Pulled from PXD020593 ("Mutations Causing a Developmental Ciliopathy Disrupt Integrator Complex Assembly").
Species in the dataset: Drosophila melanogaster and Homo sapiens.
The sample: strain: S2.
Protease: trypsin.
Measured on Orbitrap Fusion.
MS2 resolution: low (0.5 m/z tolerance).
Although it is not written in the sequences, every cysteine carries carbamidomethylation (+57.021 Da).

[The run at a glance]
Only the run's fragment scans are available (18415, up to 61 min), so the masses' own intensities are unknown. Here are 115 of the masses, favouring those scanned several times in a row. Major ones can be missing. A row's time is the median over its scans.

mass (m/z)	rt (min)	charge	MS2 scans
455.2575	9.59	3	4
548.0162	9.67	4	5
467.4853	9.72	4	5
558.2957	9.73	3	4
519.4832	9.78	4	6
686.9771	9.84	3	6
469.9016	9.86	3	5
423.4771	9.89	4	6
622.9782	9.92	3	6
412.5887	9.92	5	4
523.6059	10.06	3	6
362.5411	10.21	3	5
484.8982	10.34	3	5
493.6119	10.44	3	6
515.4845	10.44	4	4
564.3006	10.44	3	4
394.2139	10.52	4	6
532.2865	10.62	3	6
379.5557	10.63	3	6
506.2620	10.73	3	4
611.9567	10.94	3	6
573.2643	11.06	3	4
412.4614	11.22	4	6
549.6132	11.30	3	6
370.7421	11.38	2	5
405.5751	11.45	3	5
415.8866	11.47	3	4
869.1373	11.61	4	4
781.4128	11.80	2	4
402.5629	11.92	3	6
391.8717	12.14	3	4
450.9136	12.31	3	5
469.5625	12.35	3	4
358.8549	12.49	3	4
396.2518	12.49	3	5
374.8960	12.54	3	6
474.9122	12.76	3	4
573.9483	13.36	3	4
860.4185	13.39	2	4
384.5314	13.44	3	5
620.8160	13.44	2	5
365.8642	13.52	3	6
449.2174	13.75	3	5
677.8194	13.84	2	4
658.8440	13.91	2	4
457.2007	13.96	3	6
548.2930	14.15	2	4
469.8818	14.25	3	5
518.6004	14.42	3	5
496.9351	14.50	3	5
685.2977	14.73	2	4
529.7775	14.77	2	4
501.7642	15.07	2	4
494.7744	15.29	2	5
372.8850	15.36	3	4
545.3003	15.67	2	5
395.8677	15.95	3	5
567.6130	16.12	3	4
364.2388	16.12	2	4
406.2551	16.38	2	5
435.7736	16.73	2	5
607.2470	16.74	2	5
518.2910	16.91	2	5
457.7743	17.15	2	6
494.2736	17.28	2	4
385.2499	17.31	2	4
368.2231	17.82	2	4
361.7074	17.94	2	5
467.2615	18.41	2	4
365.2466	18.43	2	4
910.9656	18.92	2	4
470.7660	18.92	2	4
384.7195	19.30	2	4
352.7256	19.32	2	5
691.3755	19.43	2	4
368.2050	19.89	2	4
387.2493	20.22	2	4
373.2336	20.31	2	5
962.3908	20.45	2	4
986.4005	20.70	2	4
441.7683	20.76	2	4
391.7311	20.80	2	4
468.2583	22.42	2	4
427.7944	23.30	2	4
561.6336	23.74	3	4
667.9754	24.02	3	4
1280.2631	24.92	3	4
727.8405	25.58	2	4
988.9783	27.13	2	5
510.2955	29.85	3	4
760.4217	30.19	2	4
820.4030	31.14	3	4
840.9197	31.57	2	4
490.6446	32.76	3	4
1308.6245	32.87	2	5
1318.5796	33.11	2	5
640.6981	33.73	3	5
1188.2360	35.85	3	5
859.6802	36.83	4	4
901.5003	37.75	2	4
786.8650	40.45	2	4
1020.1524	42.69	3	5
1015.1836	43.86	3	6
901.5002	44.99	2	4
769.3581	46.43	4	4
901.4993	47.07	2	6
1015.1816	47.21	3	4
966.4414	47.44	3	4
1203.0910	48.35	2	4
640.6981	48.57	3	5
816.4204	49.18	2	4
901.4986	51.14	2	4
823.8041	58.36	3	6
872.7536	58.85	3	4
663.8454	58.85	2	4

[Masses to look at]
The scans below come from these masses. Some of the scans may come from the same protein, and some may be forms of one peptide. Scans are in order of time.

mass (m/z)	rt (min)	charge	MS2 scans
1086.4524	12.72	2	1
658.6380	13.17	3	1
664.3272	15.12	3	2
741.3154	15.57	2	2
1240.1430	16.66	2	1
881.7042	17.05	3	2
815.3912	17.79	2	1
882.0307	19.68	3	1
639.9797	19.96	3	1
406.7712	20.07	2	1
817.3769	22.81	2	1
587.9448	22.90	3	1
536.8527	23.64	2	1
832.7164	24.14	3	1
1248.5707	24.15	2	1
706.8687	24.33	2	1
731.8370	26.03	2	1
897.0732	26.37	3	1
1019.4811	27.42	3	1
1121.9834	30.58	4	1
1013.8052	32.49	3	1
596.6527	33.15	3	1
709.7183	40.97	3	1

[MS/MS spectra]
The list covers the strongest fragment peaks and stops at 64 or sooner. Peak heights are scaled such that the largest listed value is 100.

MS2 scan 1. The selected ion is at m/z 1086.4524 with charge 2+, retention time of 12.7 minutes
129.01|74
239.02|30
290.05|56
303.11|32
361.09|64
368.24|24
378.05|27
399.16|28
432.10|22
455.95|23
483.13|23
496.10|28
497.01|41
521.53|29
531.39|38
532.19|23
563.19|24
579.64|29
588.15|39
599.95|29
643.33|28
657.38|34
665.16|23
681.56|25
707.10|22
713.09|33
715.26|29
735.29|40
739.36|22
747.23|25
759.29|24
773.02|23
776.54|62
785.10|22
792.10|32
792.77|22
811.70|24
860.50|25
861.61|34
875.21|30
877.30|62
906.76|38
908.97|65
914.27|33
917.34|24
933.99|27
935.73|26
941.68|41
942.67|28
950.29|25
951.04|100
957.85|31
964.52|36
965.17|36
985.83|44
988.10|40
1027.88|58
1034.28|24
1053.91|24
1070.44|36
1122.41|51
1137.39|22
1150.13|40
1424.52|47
Assignment: CEACNIGGSTSASSEEQTGAR - 99%
From: EG:100G10.6 protein (Lint-O, O76866)
Interpreted peaks: 290.05 b(2) | 303.11 y(3) | 361.09 b(3) | 532.19 y(5) | 643.33 y(6)-H2O | 713.09 y(15)++ | 877.30 y(8) | 964.52 y(9) | 1122.41 y(11) | 1137.39 b(11) | 1424.52 y(15)

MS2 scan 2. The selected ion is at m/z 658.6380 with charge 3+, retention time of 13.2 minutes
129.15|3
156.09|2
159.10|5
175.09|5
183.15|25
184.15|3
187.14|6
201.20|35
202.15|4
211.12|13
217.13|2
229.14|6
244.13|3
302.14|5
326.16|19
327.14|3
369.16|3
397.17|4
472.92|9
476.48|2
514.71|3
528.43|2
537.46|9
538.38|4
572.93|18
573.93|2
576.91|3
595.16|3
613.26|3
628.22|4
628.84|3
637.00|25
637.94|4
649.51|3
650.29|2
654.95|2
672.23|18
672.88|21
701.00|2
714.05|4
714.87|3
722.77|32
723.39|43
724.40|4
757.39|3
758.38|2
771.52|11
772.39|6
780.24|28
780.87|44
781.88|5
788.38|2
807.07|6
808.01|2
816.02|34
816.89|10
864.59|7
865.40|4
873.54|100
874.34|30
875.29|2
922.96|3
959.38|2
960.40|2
Assignment: EVDADTAQAEREPQQMR - 99%
From: Glucosidase 2 subunit beta (GCS2beta, Q9VJD1)
Interpreted peaks: 175.09 y(1) | 201.20 a(2) | 211.12 b(2)-H2O | 229.14 b(2) | 326.16 b(3)-H2O | 397.17 b(4)-H2O | 472.92 y(7)++ | 537.46 y(8)++ | 572.93 y(9)++ | 613.26 b(6)-H2O | 637.00 y(10)++ | 672.23 y(11)++ | 722.77 y(12)++ | 780.24 y(13)++ | 788.38 y(6) | 816.02 y(14)++ | 873.54 y(15)++ | 922.96 y(16)++

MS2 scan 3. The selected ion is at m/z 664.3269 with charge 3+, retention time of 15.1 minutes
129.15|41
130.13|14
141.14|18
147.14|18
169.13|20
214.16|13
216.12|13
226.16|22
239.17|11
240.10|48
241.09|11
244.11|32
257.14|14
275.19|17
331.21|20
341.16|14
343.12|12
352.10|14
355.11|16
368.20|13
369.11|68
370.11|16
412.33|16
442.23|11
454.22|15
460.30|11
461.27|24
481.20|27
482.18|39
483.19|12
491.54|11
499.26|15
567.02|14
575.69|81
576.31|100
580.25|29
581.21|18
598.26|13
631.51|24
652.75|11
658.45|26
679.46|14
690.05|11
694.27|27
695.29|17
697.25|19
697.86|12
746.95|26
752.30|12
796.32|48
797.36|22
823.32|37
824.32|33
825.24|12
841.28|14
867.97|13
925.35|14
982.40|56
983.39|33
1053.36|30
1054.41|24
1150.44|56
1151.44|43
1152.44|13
Assignment: QQELVNEPAGEGYDSVKK - 99%
From: FI09619p (Mad1, Q7KND8)
Interpreted peaks: 129.15 b(2)++ or y(1)-H2O | 147.14 y(1) | 257.14 b(2) or y(2)-H2O | 275.19 y(2) | 352.10 y(10)+++ | 369.11 b(3)-NH3 | 370.11 b(3)-NH3 isotope | 461.27 y(4) | 481.20 b(4)-H2O | 482.18 b(4)-NH3 | 483.19 b(4)-NH3 isotope | 499.26 b(4) | 575.69 y(11)++ | 576.31 y(5) | 580.25 b(5)-H2O | 598.26 b(5) | 658.45 prec-H2O+++ | 694.27 b(6)-H2O | 697.25 y(13)++ | 746.95 y(14)++ | 796.32 y(7) | 797.36 y(7) isotope | 823.32 b(7)-H2O | 841.28 b(7) | 867.97 y(16)++ | 925.35 y(8) | 982.40 y(9) | 983.39 y(9) isotope | 1053.36 y(10) | 1054.41 y(10) isotope | 1150.44 y(11) | 1151.44 y(11) isotope

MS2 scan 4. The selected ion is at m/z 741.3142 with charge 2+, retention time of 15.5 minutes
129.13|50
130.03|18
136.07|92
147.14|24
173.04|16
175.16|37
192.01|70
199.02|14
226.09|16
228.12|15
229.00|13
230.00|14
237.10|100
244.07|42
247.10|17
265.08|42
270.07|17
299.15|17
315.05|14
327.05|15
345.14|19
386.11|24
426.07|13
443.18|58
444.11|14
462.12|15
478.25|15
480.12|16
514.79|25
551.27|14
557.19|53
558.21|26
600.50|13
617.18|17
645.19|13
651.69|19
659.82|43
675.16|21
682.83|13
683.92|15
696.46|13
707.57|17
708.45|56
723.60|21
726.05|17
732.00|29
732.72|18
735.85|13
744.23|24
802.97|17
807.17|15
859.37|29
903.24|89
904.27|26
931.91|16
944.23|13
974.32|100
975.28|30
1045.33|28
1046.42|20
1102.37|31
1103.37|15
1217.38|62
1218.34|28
Assignment: YTN(deam)GAACWNGPNR - 65% or YTNGAACWN(deam)GPNR - 30%
Localization is not certain.
From: Glucosidase 2 subunit beta (GCS2beta, Q9VJD1)
Interpreted peaks (top candidate): 175.16 y(1) | 237.10 a(2) | 247.10 b(2)-H2O | 265.08 b(2) | 386.11 y(3) | 426.07 y(4)-NH3 | 443.18 y(4) | 444.11 y(4) isotope | 480.12 a(5) | 557.19 y(5) | 558.21 y(5) isotope | 659.82 y(12)++ | 903.24 y(7) | 904.27 y(7) isotope | 974.32 y(8) | 975.28 y(8) isotope | 1045.33 y(9) | 1046.42 y(9) isotope | 1102.37 y(10) | 1103.37 y(10) isotope | 1217.38 y(11) | 1218.34 y(11) isotope

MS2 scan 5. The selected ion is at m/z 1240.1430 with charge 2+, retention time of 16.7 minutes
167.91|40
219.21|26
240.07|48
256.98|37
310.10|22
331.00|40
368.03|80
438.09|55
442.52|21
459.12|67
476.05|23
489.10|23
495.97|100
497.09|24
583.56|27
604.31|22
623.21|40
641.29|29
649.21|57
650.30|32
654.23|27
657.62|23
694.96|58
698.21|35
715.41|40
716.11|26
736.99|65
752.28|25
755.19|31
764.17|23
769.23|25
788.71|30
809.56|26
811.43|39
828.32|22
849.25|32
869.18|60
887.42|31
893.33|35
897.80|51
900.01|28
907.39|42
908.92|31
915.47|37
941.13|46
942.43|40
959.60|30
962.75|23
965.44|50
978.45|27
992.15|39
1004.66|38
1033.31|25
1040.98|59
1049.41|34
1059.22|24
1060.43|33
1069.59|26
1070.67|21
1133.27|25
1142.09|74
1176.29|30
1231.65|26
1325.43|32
Assignment: QQQQQQQQQQQQLLQQQAIK with an M+1 precursor - 95%
From: LIM and SH3 domain protein Lasp (Lasp, Q8I7C3)
Interpreted peaks: 256.98 b(2) | 331.00 y(3) | 368.03 b(3)-NH3 | 459.12 y(4) | 623.21 b(5)-H2O | 641.29 b(5) | 715.41 y(6) | 752.28 b(6)-NH3 | 769.23 b(6) | 828.32 y(7) | 1069.59 y(9) | 1070.67 y(9) isotope | 1325.43 y(11)

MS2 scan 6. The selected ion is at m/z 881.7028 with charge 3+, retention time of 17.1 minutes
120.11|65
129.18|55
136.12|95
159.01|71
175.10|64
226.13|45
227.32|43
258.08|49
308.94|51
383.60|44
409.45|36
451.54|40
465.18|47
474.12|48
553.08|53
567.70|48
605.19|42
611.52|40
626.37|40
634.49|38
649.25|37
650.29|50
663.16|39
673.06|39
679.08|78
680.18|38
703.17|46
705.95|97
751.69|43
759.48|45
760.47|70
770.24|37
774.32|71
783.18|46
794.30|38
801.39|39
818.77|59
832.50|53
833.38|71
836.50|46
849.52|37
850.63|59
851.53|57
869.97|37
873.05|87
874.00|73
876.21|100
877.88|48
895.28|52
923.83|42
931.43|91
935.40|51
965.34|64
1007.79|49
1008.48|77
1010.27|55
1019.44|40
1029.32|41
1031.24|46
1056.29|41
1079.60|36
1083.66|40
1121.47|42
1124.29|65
Assignment: NGAGLHTASSCYWNNDTDGSCTVR - 90%
From: Dynein light chain Tctex-type (Dlc90F, Q94524)
Interpreted peaks: 159.01 imm(W) | 175.10 y(1) | 679.08 y(6) | 680.18 y(6) isotope | 703.17 b(13)++ | 760.47 b(14)++ | 794.30 y(7) or y(13)++ | 895.28 y(8) | 1010.27 y(9) | 1056.29 b(11) | 1124.29 y(10)

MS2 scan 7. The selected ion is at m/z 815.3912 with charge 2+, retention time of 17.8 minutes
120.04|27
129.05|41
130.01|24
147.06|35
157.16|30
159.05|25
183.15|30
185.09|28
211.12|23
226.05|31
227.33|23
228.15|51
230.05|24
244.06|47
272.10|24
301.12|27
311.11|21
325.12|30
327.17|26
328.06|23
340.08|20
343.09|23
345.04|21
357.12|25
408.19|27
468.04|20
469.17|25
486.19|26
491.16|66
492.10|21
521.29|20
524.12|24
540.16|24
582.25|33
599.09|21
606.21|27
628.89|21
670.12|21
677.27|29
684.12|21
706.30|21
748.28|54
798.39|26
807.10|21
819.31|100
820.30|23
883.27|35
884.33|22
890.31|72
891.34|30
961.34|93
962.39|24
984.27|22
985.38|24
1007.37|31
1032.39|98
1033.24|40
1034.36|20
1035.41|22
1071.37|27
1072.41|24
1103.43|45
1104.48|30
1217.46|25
Assignment: LNETTSTGGM(ox)TLNFK - 90%
From: FI09619p (Mad1, Q7KND8)
Interpreted peaks: 120.04 imm(F) | 129.05 y(1)-H2O | 147.06 y(1) | 211.12 b(2)-NH3 | 228.15 b(2) | 340.08 b(3)-NH3 | 357.12 b(3) | 408.19 y(3) | 521.29 y(4) | 883.27 y(8) | 884.33 y(8) isotope | 984.27 y(9) | 1071.37 y(10)

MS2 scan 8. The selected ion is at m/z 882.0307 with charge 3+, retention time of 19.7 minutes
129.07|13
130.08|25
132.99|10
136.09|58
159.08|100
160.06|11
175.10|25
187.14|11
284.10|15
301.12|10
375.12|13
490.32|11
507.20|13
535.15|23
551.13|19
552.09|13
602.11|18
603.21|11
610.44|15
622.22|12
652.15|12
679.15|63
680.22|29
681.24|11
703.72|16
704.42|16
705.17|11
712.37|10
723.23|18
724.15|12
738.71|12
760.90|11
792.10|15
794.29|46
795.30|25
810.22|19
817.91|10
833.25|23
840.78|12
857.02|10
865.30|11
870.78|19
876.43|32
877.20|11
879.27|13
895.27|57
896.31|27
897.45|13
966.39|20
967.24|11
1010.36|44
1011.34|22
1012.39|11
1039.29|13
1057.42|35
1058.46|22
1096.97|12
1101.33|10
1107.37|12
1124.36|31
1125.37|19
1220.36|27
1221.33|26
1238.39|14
Compared with scan 6, the neutral mass is about 0.98 Da heavier. Shared peaks include scan 6's b(14)++, y(1), y(6), y(8), y(9) and y(10).
Assignment: N(deam)GAGLHTASSCYWNNDTDGSCTVR - 95%
From: Dynein light chain Tctex-type (Dlc90F, Q94524)
Interpreted peaks: 136.09 imm(Y) | 159.08 imm(W) | 175.10 y(1) | 301.12 b(4) | 375.12 y(3) | 535.15 y(4) | 551.13 b(6) | 622.22 y(5) | 652.15 b(7) | 679.15 y(6) | 680.22 y(6) isotope | 703.72 b(13)++ or y(12)-H2O++ | 705.17 b(8)-H2O | 723.23 b(8) | 760.90 b(14)++ | 794.29 y(7) | 795.30 y(7) isotope | 810.22 b(9) | 817.91 b(15)++ | 879.27 b(10)-H2O | 895.27 y(8) | 896.31 y(8) isotope | 1010.36 y(9) | 1011.34 y(9) isotope | 1039.29 b(11)-H2O | 1057.42 b(11) | 1058.46 b(11) isotope | 1124.36 y(10) | 1125.37 y(10) isotope | 1220.36 b(12) | 1238.39 y(11)

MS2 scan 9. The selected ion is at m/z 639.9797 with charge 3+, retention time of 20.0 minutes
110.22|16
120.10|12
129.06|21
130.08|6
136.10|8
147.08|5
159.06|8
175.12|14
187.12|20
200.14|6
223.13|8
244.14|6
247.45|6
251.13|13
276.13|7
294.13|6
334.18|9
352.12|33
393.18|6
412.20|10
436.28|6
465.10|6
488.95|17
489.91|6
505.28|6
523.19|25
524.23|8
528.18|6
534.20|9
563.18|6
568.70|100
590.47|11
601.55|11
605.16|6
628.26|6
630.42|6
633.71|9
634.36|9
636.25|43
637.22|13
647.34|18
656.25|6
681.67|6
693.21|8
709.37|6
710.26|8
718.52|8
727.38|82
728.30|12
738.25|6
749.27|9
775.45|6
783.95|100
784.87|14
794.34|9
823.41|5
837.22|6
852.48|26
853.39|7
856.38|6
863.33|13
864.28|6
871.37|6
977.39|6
Assignment: DVHLCINNELSEYRR - 99%
From: FI09619p (Mad1, Q7KND8)
Interpreted peaks: 110.22 imm(H) | 136.10 imm(Y) | 175.12 y(1) | 187.12 a(2) | 334.18 b(3)-H2O | 352.12 b(3) | 412.20 y(6)++ | 465.10 b(4) | 523.19 y(12)+++ | 534.20 y(8)++ | 568.70 y(13)+++ | 634.36 prec-H2O+++ | 647.34 y(10)++ | 710.26 y(5) | 718.52 y(11)-H2O++ | 727.38 y(11)++ | 738.25 b(6) | 783.95 y(12)++ | 794.34 b(13)++ | 823.41 y(6) | 852.48 b(7) or y(13)++

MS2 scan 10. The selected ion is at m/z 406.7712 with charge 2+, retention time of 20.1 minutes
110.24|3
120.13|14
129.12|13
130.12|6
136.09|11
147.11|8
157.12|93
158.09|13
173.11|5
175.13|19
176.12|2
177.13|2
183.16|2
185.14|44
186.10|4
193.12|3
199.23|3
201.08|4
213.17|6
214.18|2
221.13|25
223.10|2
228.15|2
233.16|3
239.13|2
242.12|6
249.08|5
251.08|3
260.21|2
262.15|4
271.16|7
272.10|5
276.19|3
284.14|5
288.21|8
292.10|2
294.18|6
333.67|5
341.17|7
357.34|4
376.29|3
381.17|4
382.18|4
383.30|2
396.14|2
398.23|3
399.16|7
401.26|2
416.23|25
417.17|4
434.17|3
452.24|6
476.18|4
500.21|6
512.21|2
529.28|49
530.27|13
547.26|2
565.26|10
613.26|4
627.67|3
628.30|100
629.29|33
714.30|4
Assignment: AIVIQLR - 99%
From: FI09619p (Mad1, Q7KND8)
Interpreted peaks: 157.12 a(2) or y(1)-H2O | 175.13 y(1) | 185.14 b(2) | 271.16 y(2)-NH3 | 284.14 b(3) | 288.21 y(2) | 416.23 y(3) | 417.17 y(3) isotope | 529.28 y(4) | 530.27 y(4) isotope | 628.30 y(5) | 629.29 y(5) isotope

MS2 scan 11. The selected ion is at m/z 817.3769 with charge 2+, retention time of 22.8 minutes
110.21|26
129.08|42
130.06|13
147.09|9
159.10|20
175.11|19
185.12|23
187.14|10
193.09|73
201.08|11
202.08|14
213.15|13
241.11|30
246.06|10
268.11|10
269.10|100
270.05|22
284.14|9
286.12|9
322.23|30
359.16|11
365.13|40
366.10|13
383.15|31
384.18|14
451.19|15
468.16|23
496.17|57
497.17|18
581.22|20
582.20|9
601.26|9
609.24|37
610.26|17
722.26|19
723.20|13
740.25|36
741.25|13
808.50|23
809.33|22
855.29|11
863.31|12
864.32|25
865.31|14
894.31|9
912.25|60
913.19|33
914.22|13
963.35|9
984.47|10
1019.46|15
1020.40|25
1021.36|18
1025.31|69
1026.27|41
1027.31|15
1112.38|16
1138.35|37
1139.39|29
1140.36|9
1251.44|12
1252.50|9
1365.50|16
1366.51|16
Assignment: HMNLILGDCEEFR - 99%
From: Small nuclear ribonucleoprotein-associated protein B (SmB, Q05856)
Interpreted peaks: 175.11 y(1) | 241.11 a(2) | 269.10 b(2) | 322.23 y(2) | 365.13 b(3)-H2O | 383.15 b(3) | 451.19 y(3) | 468.16 a(4) | 496.17 b(4) | 497.17 b(4) isotope | 581.22 a(5) | 609.24 b(5) | 610.26 b(5) isotope | 722.26 b(6) or y(5)-H2O | 740.25 y(5) | 741.25 y(5) isotope | 808.50 prec-H2O++ | 855.29 y(6) | 894.31 b(8) | 912.25 y(7) | 913.19 y(7) isotope | 1025.31 y(8) | 1026.27 y(8) isotope | 1138.35 y(9) | 1139.39 y(9) isotope | 1251.44 y(10) | 1252.50 y(10) isotope | 1365.50 y(11) | 1366.51 y(11) isotope

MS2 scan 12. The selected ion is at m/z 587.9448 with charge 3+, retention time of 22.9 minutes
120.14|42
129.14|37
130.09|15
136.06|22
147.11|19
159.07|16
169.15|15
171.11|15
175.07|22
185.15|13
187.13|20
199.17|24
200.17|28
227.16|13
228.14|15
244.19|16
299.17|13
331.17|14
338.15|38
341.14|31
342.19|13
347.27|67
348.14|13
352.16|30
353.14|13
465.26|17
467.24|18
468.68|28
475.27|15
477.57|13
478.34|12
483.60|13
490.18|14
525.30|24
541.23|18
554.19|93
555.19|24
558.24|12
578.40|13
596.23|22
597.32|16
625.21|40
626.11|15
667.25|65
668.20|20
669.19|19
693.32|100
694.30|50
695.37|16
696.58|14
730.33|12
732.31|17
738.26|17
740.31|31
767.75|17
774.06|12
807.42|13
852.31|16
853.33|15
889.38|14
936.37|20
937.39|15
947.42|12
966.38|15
Compared with scan 9, this peptide measures about 156.10 Da lighter. Shared peaks include that scan's b(3), b(4), b(6) and y(1). Moved by the same mass: scan 9's y(5) to 554.19 (y(4) here), y(6) to 667.25 (y(5) here).
Assignment: DVHLCINNELSEYR - 99%
From: FI09619p (Mad1, Q7KND8)
Interpreted peaks: 136.06 imm(Y) | 175.07 y(1) | 187.13 a(2) | 338.15 y(2) | 352.16 b(3) | 465.26 b(4) | 467.24 y(3) | 483.60 b(8)++ | 554.19 y(4) | 555.19 y(4) isotope | 625.21 b(5) | 626.11 b(5) isotope | 667.25 y(5) | 668.20 y(5) isotope | 738.26 b(6) | 852.31 b(7) | 966.38 b(8)

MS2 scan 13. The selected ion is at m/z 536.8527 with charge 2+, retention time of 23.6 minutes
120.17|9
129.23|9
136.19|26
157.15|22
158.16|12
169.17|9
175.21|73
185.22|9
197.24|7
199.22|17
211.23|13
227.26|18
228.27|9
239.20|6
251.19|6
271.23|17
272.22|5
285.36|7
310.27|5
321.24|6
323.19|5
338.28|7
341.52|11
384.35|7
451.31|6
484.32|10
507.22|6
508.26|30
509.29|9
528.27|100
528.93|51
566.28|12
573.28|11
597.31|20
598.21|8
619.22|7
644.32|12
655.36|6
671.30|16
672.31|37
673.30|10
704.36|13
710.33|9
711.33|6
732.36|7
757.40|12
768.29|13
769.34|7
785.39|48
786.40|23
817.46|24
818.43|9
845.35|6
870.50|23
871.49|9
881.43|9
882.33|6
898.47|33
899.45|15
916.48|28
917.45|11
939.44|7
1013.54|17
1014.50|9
Assignment: RVLGFVLLR - 99%
From: Small nuclear ribonucleoprotein-associated protein B (SmB, Q05856)
Interpreted peaks: 175.21 y(1) | 239.20 b(2)-NH3 | 573.28 b(5) | 644.32 a(6) | 655.36 b(6)-NH3 | 672.31 b(6) | 673.30 b(6) isotope | 704.36 y(6) | 757.40 a(7) | 768.29 b(7)-NH3 | 769.34 b(7)-NH3 isotope | 785.39 b(7) | 786.40 b(7) isotope | 817.46 y(7) | 818.43 y(7) isotope | 870.50 a(8) | 881.43 b(8)-NH3 | 882.33 b(8)-NH3 isotope | 898.47 b(8) | 916.48 y(8) | 917.45 y(8) isotope

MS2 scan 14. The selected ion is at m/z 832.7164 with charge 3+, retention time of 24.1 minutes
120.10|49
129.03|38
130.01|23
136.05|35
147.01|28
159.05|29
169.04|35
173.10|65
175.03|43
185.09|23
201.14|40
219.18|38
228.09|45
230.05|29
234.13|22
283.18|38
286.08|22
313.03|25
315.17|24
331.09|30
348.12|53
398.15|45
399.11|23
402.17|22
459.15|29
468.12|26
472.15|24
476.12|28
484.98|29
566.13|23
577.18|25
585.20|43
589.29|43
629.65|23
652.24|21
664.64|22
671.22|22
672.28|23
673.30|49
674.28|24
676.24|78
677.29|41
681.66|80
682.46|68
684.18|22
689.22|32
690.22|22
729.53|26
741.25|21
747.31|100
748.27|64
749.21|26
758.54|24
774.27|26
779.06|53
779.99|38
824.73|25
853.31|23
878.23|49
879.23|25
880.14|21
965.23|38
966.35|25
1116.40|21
Assignment: SLNDTASSLNMPANDSMASLQNSK - 99%
From: FI09619p (Mad1, Q7KND8)
Interpreted peaks: 129.03 y(1)-H2O | 147.01 y(1) | 173.10 a(2) | 201.14 b(2) | 234.13 y(2) | 315.17 b(3) | 331.09 y(3)-NH3 | 348.12 y(3) | 459.15 y(4)-NH3 | 476.12 y(4) | 585.20 b(6)-NH3 | 589.29 y(5) | 652.24 b(13)++ | 671.22 b(7)-H2O | 676.24 y(6) | 677.29 y(6) isotope | 681.66 y(13)++ | 689.22 b(7) | 747.31 y(7) | 878.23 y(8) | 879.23 y(8) isotope | 1116.40 b(11)-H2O

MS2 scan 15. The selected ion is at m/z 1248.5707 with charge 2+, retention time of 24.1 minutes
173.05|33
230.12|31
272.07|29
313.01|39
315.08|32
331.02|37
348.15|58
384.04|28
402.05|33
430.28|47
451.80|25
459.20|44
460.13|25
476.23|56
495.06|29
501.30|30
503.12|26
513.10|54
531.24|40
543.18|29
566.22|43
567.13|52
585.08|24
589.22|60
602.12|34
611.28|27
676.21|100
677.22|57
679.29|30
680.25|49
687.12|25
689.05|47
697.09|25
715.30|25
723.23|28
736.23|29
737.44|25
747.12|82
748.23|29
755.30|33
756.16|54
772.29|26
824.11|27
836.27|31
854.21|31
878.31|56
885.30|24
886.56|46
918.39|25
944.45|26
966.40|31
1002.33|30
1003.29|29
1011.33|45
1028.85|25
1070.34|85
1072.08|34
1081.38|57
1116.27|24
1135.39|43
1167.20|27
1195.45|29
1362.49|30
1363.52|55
The same neutral mass as scan 14, at another charge and at about the same time. Recurring here: that scan's b(3), b(7), y(3), y(4), y(5), y(6) and y(8).
Assignment: SLNDTASSLNMPANDSMASLQNSK - 99%
From: FI09619p (Mad1, Q7KND8)
Interpreted peaks: 173.05 a(2) | 315.08 b(3) | 348.15 y(3) | 430.28 b(4) | 476.23 y(4) | 503.12 a(5) | 513.10 b(5)-H2O | 531.24 b(5) | 585.08 b(6)-NH3 | 589.22 y(5) | 602.12 b(6) | 676.21 y(6) | 677.22 y(6) isotope | 689.05 b(7) | 747.12 y(7) or y(14)++ | 878.31 y(8) | 1116.27 b(11)-H2O | 1362.49 y(13)

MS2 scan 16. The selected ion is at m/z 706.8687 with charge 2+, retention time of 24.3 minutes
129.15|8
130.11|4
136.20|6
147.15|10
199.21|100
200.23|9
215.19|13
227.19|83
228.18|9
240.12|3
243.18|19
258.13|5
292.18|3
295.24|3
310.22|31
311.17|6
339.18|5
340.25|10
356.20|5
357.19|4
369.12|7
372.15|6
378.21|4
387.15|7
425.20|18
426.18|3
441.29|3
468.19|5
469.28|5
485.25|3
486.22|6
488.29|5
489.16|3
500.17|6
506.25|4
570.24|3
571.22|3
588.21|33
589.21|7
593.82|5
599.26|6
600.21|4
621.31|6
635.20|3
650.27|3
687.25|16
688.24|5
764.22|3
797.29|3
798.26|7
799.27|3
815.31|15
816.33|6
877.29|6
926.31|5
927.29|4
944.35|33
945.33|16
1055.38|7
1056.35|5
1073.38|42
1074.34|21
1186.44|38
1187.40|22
Assignment: LLLEEQVYDYK - 99%
From: FI09619p (Mad1, Q7KND8)
Interpreted peaks: 129.15 y(1)-H2O | 147.15 y(1) | 199.21 a(2) | 227.19 b(2) | 292.18 y(2)-H2O | 310.22 y(2) | 340.25 b(3) | 425.20 y(3) | 426.18 y(3) isotope | 441.29 a(4) | 469.28 b(4) | 571.22 y(4)-NH3 | 588.21 y(4) | 589.21 y(4) isotope | 593.82 y(9)++ | 650.27 y(10)++ | 687.25 y(5) | 688.24 y(5) isotope | 797.29 y(6)-H2O | 798.26 y(6)-NH3 | 799.27 y(6)-NH3 isotope | 815.31 y(6) | 816.33 y(6) isotope | 926.31 y(7)-H2O | 944.35 y(7) | 945.33 y(7) isotope | 1055.38 y(8)-H2O | 1073.38 y(8) | 1074.34 y(8) isotope | 1186.44 y(9) | 1187.40 y(9) isotope

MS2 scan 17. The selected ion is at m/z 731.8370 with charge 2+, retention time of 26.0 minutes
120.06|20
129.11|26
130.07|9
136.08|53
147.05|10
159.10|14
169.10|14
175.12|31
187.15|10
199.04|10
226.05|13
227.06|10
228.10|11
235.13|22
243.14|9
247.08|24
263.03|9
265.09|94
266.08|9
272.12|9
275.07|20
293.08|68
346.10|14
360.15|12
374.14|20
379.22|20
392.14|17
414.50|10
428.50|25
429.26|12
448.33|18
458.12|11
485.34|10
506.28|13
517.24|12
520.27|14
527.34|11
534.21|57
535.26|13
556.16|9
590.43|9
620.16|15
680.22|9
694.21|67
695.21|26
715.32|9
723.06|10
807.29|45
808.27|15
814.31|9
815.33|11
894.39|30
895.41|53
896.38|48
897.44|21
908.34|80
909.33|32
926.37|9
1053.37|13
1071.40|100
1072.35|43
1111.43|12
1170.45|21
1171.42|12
Assignment: EYVYTLCPFDR - 99%
From: Glucosidase 2 subunit beta (GCS2beta, Q9VJD1)
Interpreted peaks: 120.06 imm(F) | 136.08 imm(Y) | 175.12 y(1) | 265.09 a(2) | 275.07 b(2)-H2O | 293.08 b(2) | 374.14 b(3)-H2O | 392.14 b(3) | 534.21 y(4) | 535.26 y(4) isotope | 694.21 y(5) | 695.21 y(5) isotope | 807.29 y(6) | 808.27 y(6) isotope | 908.34 y(7) | 909.33 y(7) isotope | 1053.37 y(8)-H2O | 1071.40 y(8) | 1072.35 y(8) isotope | 1170.45 y(9) | 1171.42 y(9) isotope

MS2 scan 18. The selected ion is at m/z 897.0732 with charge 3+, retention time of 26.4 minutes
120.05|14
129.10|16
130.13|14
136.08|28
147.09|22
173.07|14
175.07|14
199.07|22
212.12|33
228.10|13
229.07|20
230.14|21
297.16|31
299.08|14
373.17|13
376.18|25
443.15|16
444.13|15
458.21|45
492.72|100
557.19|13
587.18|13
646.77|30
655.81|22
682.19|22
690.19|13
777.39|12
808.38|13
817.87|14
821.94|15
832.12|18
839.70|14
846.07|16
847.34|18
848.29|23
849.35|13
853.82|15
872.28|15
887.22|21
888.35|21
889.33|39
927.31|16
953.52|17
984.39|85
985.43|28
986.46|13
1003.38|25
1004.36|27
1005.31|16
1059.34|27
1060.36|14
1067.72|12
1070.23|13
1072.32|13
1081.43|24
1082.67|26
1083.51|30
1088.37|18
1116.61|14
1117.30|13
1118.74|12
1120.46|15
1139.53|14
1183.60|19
Assignment: GPGLSICSLCVDAYHPDCNDPTLK - 90%
From: EG:100G10.6 protein (Lint-O, O76866)
Interpreted peaks: 129.10 y(1)-H2O | 136.08 imm(Y) | 147.09 y(1) | 212.12 b(3) | 297.16 a(4) | 458.21 y(4) | 847.34 y(7) | 1003.38 y(17)++ | 1059.34 y(9) | 1060.36 y(9) isotope | 1116.61 b(20)++ | 1139.53 y(19)++

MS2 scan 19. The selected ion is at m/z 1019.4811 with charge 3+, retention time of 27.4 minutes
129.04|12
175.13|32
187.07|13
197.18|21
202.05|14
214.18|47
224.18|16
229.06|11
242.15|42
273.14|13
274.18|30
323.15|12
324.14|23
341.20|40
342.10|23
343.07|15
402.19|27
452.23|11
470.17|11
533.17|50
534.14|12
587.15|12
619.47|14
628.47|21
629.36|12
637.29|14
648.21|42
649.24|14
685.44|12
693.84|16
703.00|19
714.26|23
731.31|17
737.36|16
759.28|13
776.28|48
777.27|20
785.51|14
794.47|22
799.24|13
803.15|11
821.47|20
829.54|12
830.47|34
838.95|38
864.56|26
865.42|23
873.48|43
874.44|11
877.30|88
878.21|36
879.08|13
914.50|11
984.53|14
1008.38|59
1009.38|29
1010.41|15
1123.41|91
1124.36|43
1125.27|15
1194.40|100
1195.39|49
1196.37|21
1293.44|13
Assignment: QLVENFDKDTTLSNASVADMTQDMQVR - 99%
From: FI09619p (Mad1, Q7KND8)
Interpreted peaks: 175.13 y(1) | 214.18 a(2) | 242.15 b(2) | 274.18 y(2) | 323.15 b(3)-H2O | 324.14 b(3)-NH3 | 341.20 b(3) | 402.19 y(3) | 452.23 b(4)-H2O | 470.17 b(4) | 533.17 y(4) | 534.14 y(4) isotope | 648.21 y(5) | 649.24 y(5) isotope | 703.00 b(12)++ | 714.26 b(6)-NH3 | 731.31 b(6) | 737.36 b(13)-H2O++ | 759.28 y(6)-NH3 | 776.28 y(6) | 777.27 y(6) isotope | 794.47 b(14)-H2O++ | 838.95 b(15)++ | 873.48 b(16)-H2O++ | 877.30 y(7) | 878.21 y(7) isotope | 984.53 y(18)++ | 1008.38 y(8) | 1009.38 y(8) isotope | 1123.41 y(9) | 1124.36 y(9) isotope | 1194.40 y(10) | 1195.39 y(10) isotope | 1293.44 y(11)

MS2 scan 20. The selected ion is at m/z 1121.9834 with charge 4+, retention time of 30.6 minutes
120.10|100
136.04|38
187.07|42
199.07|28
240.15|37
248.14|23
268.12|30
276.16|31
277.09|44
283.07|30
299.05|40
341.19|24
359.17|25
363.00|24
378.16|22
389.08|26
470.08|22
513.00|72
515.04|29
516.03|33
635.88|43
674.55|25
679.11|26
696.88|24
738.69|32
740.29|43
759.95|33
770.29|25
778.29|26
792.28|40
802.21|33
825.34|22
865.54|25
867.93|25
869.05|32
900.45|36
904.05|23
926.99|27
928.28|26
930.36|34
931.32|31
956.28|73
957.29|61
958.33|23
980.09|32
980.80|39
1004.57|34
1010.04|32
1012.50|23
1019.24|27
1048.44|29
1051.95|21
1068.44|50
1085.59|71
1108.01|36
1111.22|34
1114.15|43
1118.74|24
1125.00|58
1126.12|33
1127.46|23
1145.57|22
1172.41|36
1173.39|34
Assignment: ITAVSEPNRCEYYFEFETPAACDSEAFQSESENLHDEL - 90%
From: Glucosidase 2 subunit beta (GCS2beta, Q9VJD1)
Interpreted peaks: 120.10 imm(F) | 136.04 imm(Y) | 187.07 a(2) | 268.12 b(3)-H2O | 513.00 y(4) | 740.29 y(6) | 759.95 y(13)++ | 792.28 b(13)++ | 867.93 y(15)++ | 930.36 b(15)++ | 956.28 y(8) | 1085.59 y(9) | 1125.00 y(20)++ | 1172.41 y(10) | 1173.39 y(10) isotope

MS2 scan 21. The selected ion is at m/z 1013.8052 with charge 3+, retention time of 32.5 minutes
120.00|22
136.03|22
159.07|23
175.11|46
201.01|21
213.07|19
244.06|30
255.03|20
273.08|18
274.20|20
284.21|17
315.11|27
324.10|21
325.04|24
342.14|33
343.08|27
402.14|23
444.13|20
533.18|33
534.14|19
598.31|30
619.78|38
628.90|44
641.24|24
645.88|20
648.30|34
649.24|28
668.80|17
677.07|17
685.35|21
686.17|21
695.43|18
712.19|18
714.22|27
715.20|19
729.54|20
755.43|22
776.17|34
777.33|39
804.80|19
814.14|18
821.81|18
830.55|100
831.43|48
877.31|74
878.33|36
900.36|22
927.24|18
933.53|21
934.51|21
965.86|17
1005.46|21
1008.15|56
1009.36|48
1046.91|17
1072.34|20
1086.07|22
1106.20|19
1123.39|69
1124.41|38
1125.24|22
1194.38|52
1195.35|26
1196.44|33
Compared with scan 19, this peptide measures about 17.03 Da lighter. The peaks in common include scan 19's y(2), y(3), y(4), y(5), y(6), y(7), y(9) and y(10). Moved by the same mass, divided by the ion's charge: scan 19's b(3) to 324.10, b(6) to 714.22, b(15)++ to 830.55.
Assignment: (pyro)-QLVENFDKDTTLSNASVADMTQDMQVR - 99%
From: FI09619p (Mad1, Q7KND8)
Interpreted peaks: 120.00 imm(F) | 175.11 y(1) | 274.20 y(2) | 284.21 b(5)++ | 324.10 b(3) | 402.14 y(3) | 533.18 y(4) | 648.30 y(5) | 714.22 b(6) | 776.17 y(6) | 821.81 b(15)-NH3++ or b(15)-H2O++ | 830.55 b(15)++ | 877.31 y(7) | 878.33 y(7) isotope | 1072.34 b(9) | 1106.20 y(20)++ | 1123.39 y(9) | 1124.41 y(9) isotope | 1194.38 y(10) | 1195.35 y(10) isotope | 1196.44 b(22)++

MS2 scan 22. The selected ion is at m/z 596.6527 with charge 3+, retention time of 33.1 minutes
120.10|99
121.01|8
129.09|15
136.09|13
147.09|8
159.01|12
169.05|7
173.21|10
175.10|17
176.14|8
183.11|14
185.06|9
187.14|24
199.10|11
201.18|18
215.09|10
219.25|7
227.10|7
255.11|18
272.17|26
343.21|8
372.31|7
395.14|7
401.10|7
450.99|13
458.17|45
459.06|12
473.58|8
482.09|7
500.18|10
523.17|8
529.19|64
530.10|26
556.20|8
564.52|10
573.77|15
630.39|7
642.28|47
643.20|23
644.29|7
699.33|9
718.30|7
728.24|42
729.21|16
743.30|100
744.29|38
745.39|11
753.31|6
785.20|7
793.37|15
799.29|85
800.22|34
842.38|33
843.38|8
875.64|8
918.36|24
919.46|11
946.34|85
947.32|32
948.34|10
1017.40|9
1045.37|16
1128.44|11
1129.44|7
Assignment: ERVDLDAFVTLAWPR - 99%
From: Glucosidase 2 subunit beta (GCS2beta, Q9VJD1)
Interpreted peaks: 120.10 imm(F) | 159.01 imm(W) | 175.10 y(1) | 255.11 y(2)-NH3 | 272.17 y(2) | 372.31 y(6)++ | 458.17 y(3) | 459.06 y(3) isotope | 473.58 b(8)++ | 482.09 b(4)-H2O | 500.18 b(4) | 523.17 b(9)++ | 529.19 y(4) | 530.10 y(4) isotope | 573.77 b(10)++ | 630.39 b(11)++ | 642.28 y(5) | 643.20 y(5) isotope | 728.24 b(6) | 729.21 b(6) isotope | 743.30 y(6) | 744.29 y(6) isotope | 799.29 b(7) | 800.22 b(7) isotope | 842.38 y(7) | 843.38 y(7) isotope | 946.34 b(8) | 947.32 b(8) isotope | 1045.37 b(9) | 1128.44 b(10)-H2O

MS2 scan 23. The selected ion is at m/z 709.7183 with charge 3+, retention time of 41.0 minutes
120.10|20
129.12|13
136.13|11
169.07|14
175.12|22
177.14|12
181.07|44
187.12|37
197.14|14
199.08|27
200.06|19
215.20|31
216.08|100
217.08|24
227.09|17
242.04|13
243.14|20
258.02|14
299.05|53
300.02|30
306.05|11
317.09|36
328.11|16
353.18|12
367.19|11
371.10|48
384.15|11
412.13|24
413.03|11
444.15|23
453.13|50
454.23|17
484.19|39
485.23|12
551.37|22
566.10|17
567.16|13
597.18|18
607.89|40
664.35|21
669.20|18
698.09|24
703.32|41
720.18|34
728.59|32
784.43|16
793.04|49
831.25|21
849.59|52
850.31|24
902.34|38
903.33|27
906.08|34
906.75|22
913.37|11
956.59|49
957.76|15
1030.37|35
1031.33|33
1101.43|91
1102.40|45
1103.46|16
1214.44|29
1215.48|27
Assignment: SQTILEQIIAQAQHIFMR - 99%
From: Mediator of RNA polymerase II transcription subunit 17 (MED17, Q9VEC1)
Interpreted peaks: 120.10 imm(F) | 175.12 y(1) | 216.08 b(2) | 227.09 y(3)++ | 299.05 b(3)-H2O | 306.05 y(2) | 317.09 b(3) | 412.13 b(4)-H2O | 453.13 y(3) | 454.23 y(3) isotope | 551.37 y(9)++ | 566.10 y(4) | 607.89 y(10)++ | 664.35 y(11)++ | 703.32 y(5) | 728.59 y(12)++ | 793.04 y(13)++ | 831.25 y(6) | 849.59 y(14)++ | 902.34 y(7) | 903.33 y(7) isotope | 906.08 y(15)++ | 913.37 b(8) | 956.59 y(16)++ | 1030.37 y(8) | 1101.43 y(9) | 1102.40 y(9) isotope | 1214.44 y(10) | 1215.48 y(10) isotope

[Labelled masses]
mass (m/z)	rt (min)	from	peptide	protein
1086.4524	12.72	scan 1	CEACNIGGSTSASSEEQTGAR	Lint-O
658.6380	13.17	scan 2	EVDADTAQAEREPQQMR	GCS2beta
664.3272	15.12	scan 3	QQELVNEPAGEGYDSVKK	Mad1
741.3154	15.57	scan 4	YTN(deam)GAACWNGPNR (site uncertain)	GCS2beta
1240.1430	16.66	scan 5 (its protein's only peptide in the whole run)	QQQQQQQQQQQQLLQQQAIK with an M+1 precursor	Lasp (rests on one peptide)
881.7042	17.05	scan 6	NGAGLHTASSCYWNNDTDGSCTVR	Dlc90F
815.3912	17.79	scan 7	LNETTSTGGM(ox)TLNFK	Mad1
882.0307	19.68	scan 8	N(deam)GAGLHTASSCYWNNDTDGSCTVR	Dlc90F
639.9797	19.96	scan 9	DVHLCINNELSEYRR	Mad1
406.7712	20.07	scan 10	AIVIQLR	Mad1
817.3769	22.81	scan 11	HMNLILGDCEEFR	SmB
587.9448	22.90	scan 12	DVHLCINNELSEYR	Mad1
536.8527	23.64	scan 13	RVLGFVLLR	SmB
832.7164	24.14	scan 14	SLNDTASSLNMPANDSMASLQNSK	Mad1
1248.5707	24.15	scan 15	SLNDTASSLNMPANDSMASLQNSK	Mad1
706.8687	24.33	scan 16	LLLEEQVYDYK	Mad1
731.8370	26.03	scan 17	EYVYTLCPFDR	GCS2beta
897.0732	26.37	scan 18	GPGLSICSLCVDAYHPDCNDPTLK	Lint-O
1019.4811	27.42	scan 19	QLVENFDKDTTLSNASVADMTQDMQVR	Mad1
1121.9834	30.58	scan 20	ITAVSEPNRCEYYFEFETPAACDSEAFQSESENLHDEL	GCS2beta
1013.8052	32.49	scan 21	(pyro)-QLVENFDKDTTLSNASVADMTQDMQVR	Mad1
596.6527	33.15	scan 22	ERVDLDAFVTLAWPR	GCS2beta
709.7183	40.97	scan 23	SQTILEQIIAQAQHIFMR	MED17

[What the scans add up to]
- Scans 1 and 18: 2 peptides of EG:100G10.6 protein (Lint-O, O76866). These scans cover residues 197-220 and 236-256 of its 446 residues.
- Scans 2, 4, 17, 20 and 22: 5 peptides of Glucosidase 2 subunit beta (GCS2beta, Q9VJD1). These scans cover residues 214-230, 280-294, 443-453, 485-497 and 511-548 of its 548 residues.
- Scans 3, 7, 9, 10, 12, 14, 15, 16, 19 and 21: 8 peptides of FI09619p (Mad1, Q7KND8). These scans cover residues 55-78, 88-94, 184-198, 304-314, 442-468, 497-514 and 597-611 of its 730 residues.
- Scans 11 and 13: 2 peptides of Small nuclear ribonucleoprotein-associated protein B (SmB, Q05856). These scans cover residues 37-49 and 65-73 of its 199 residues.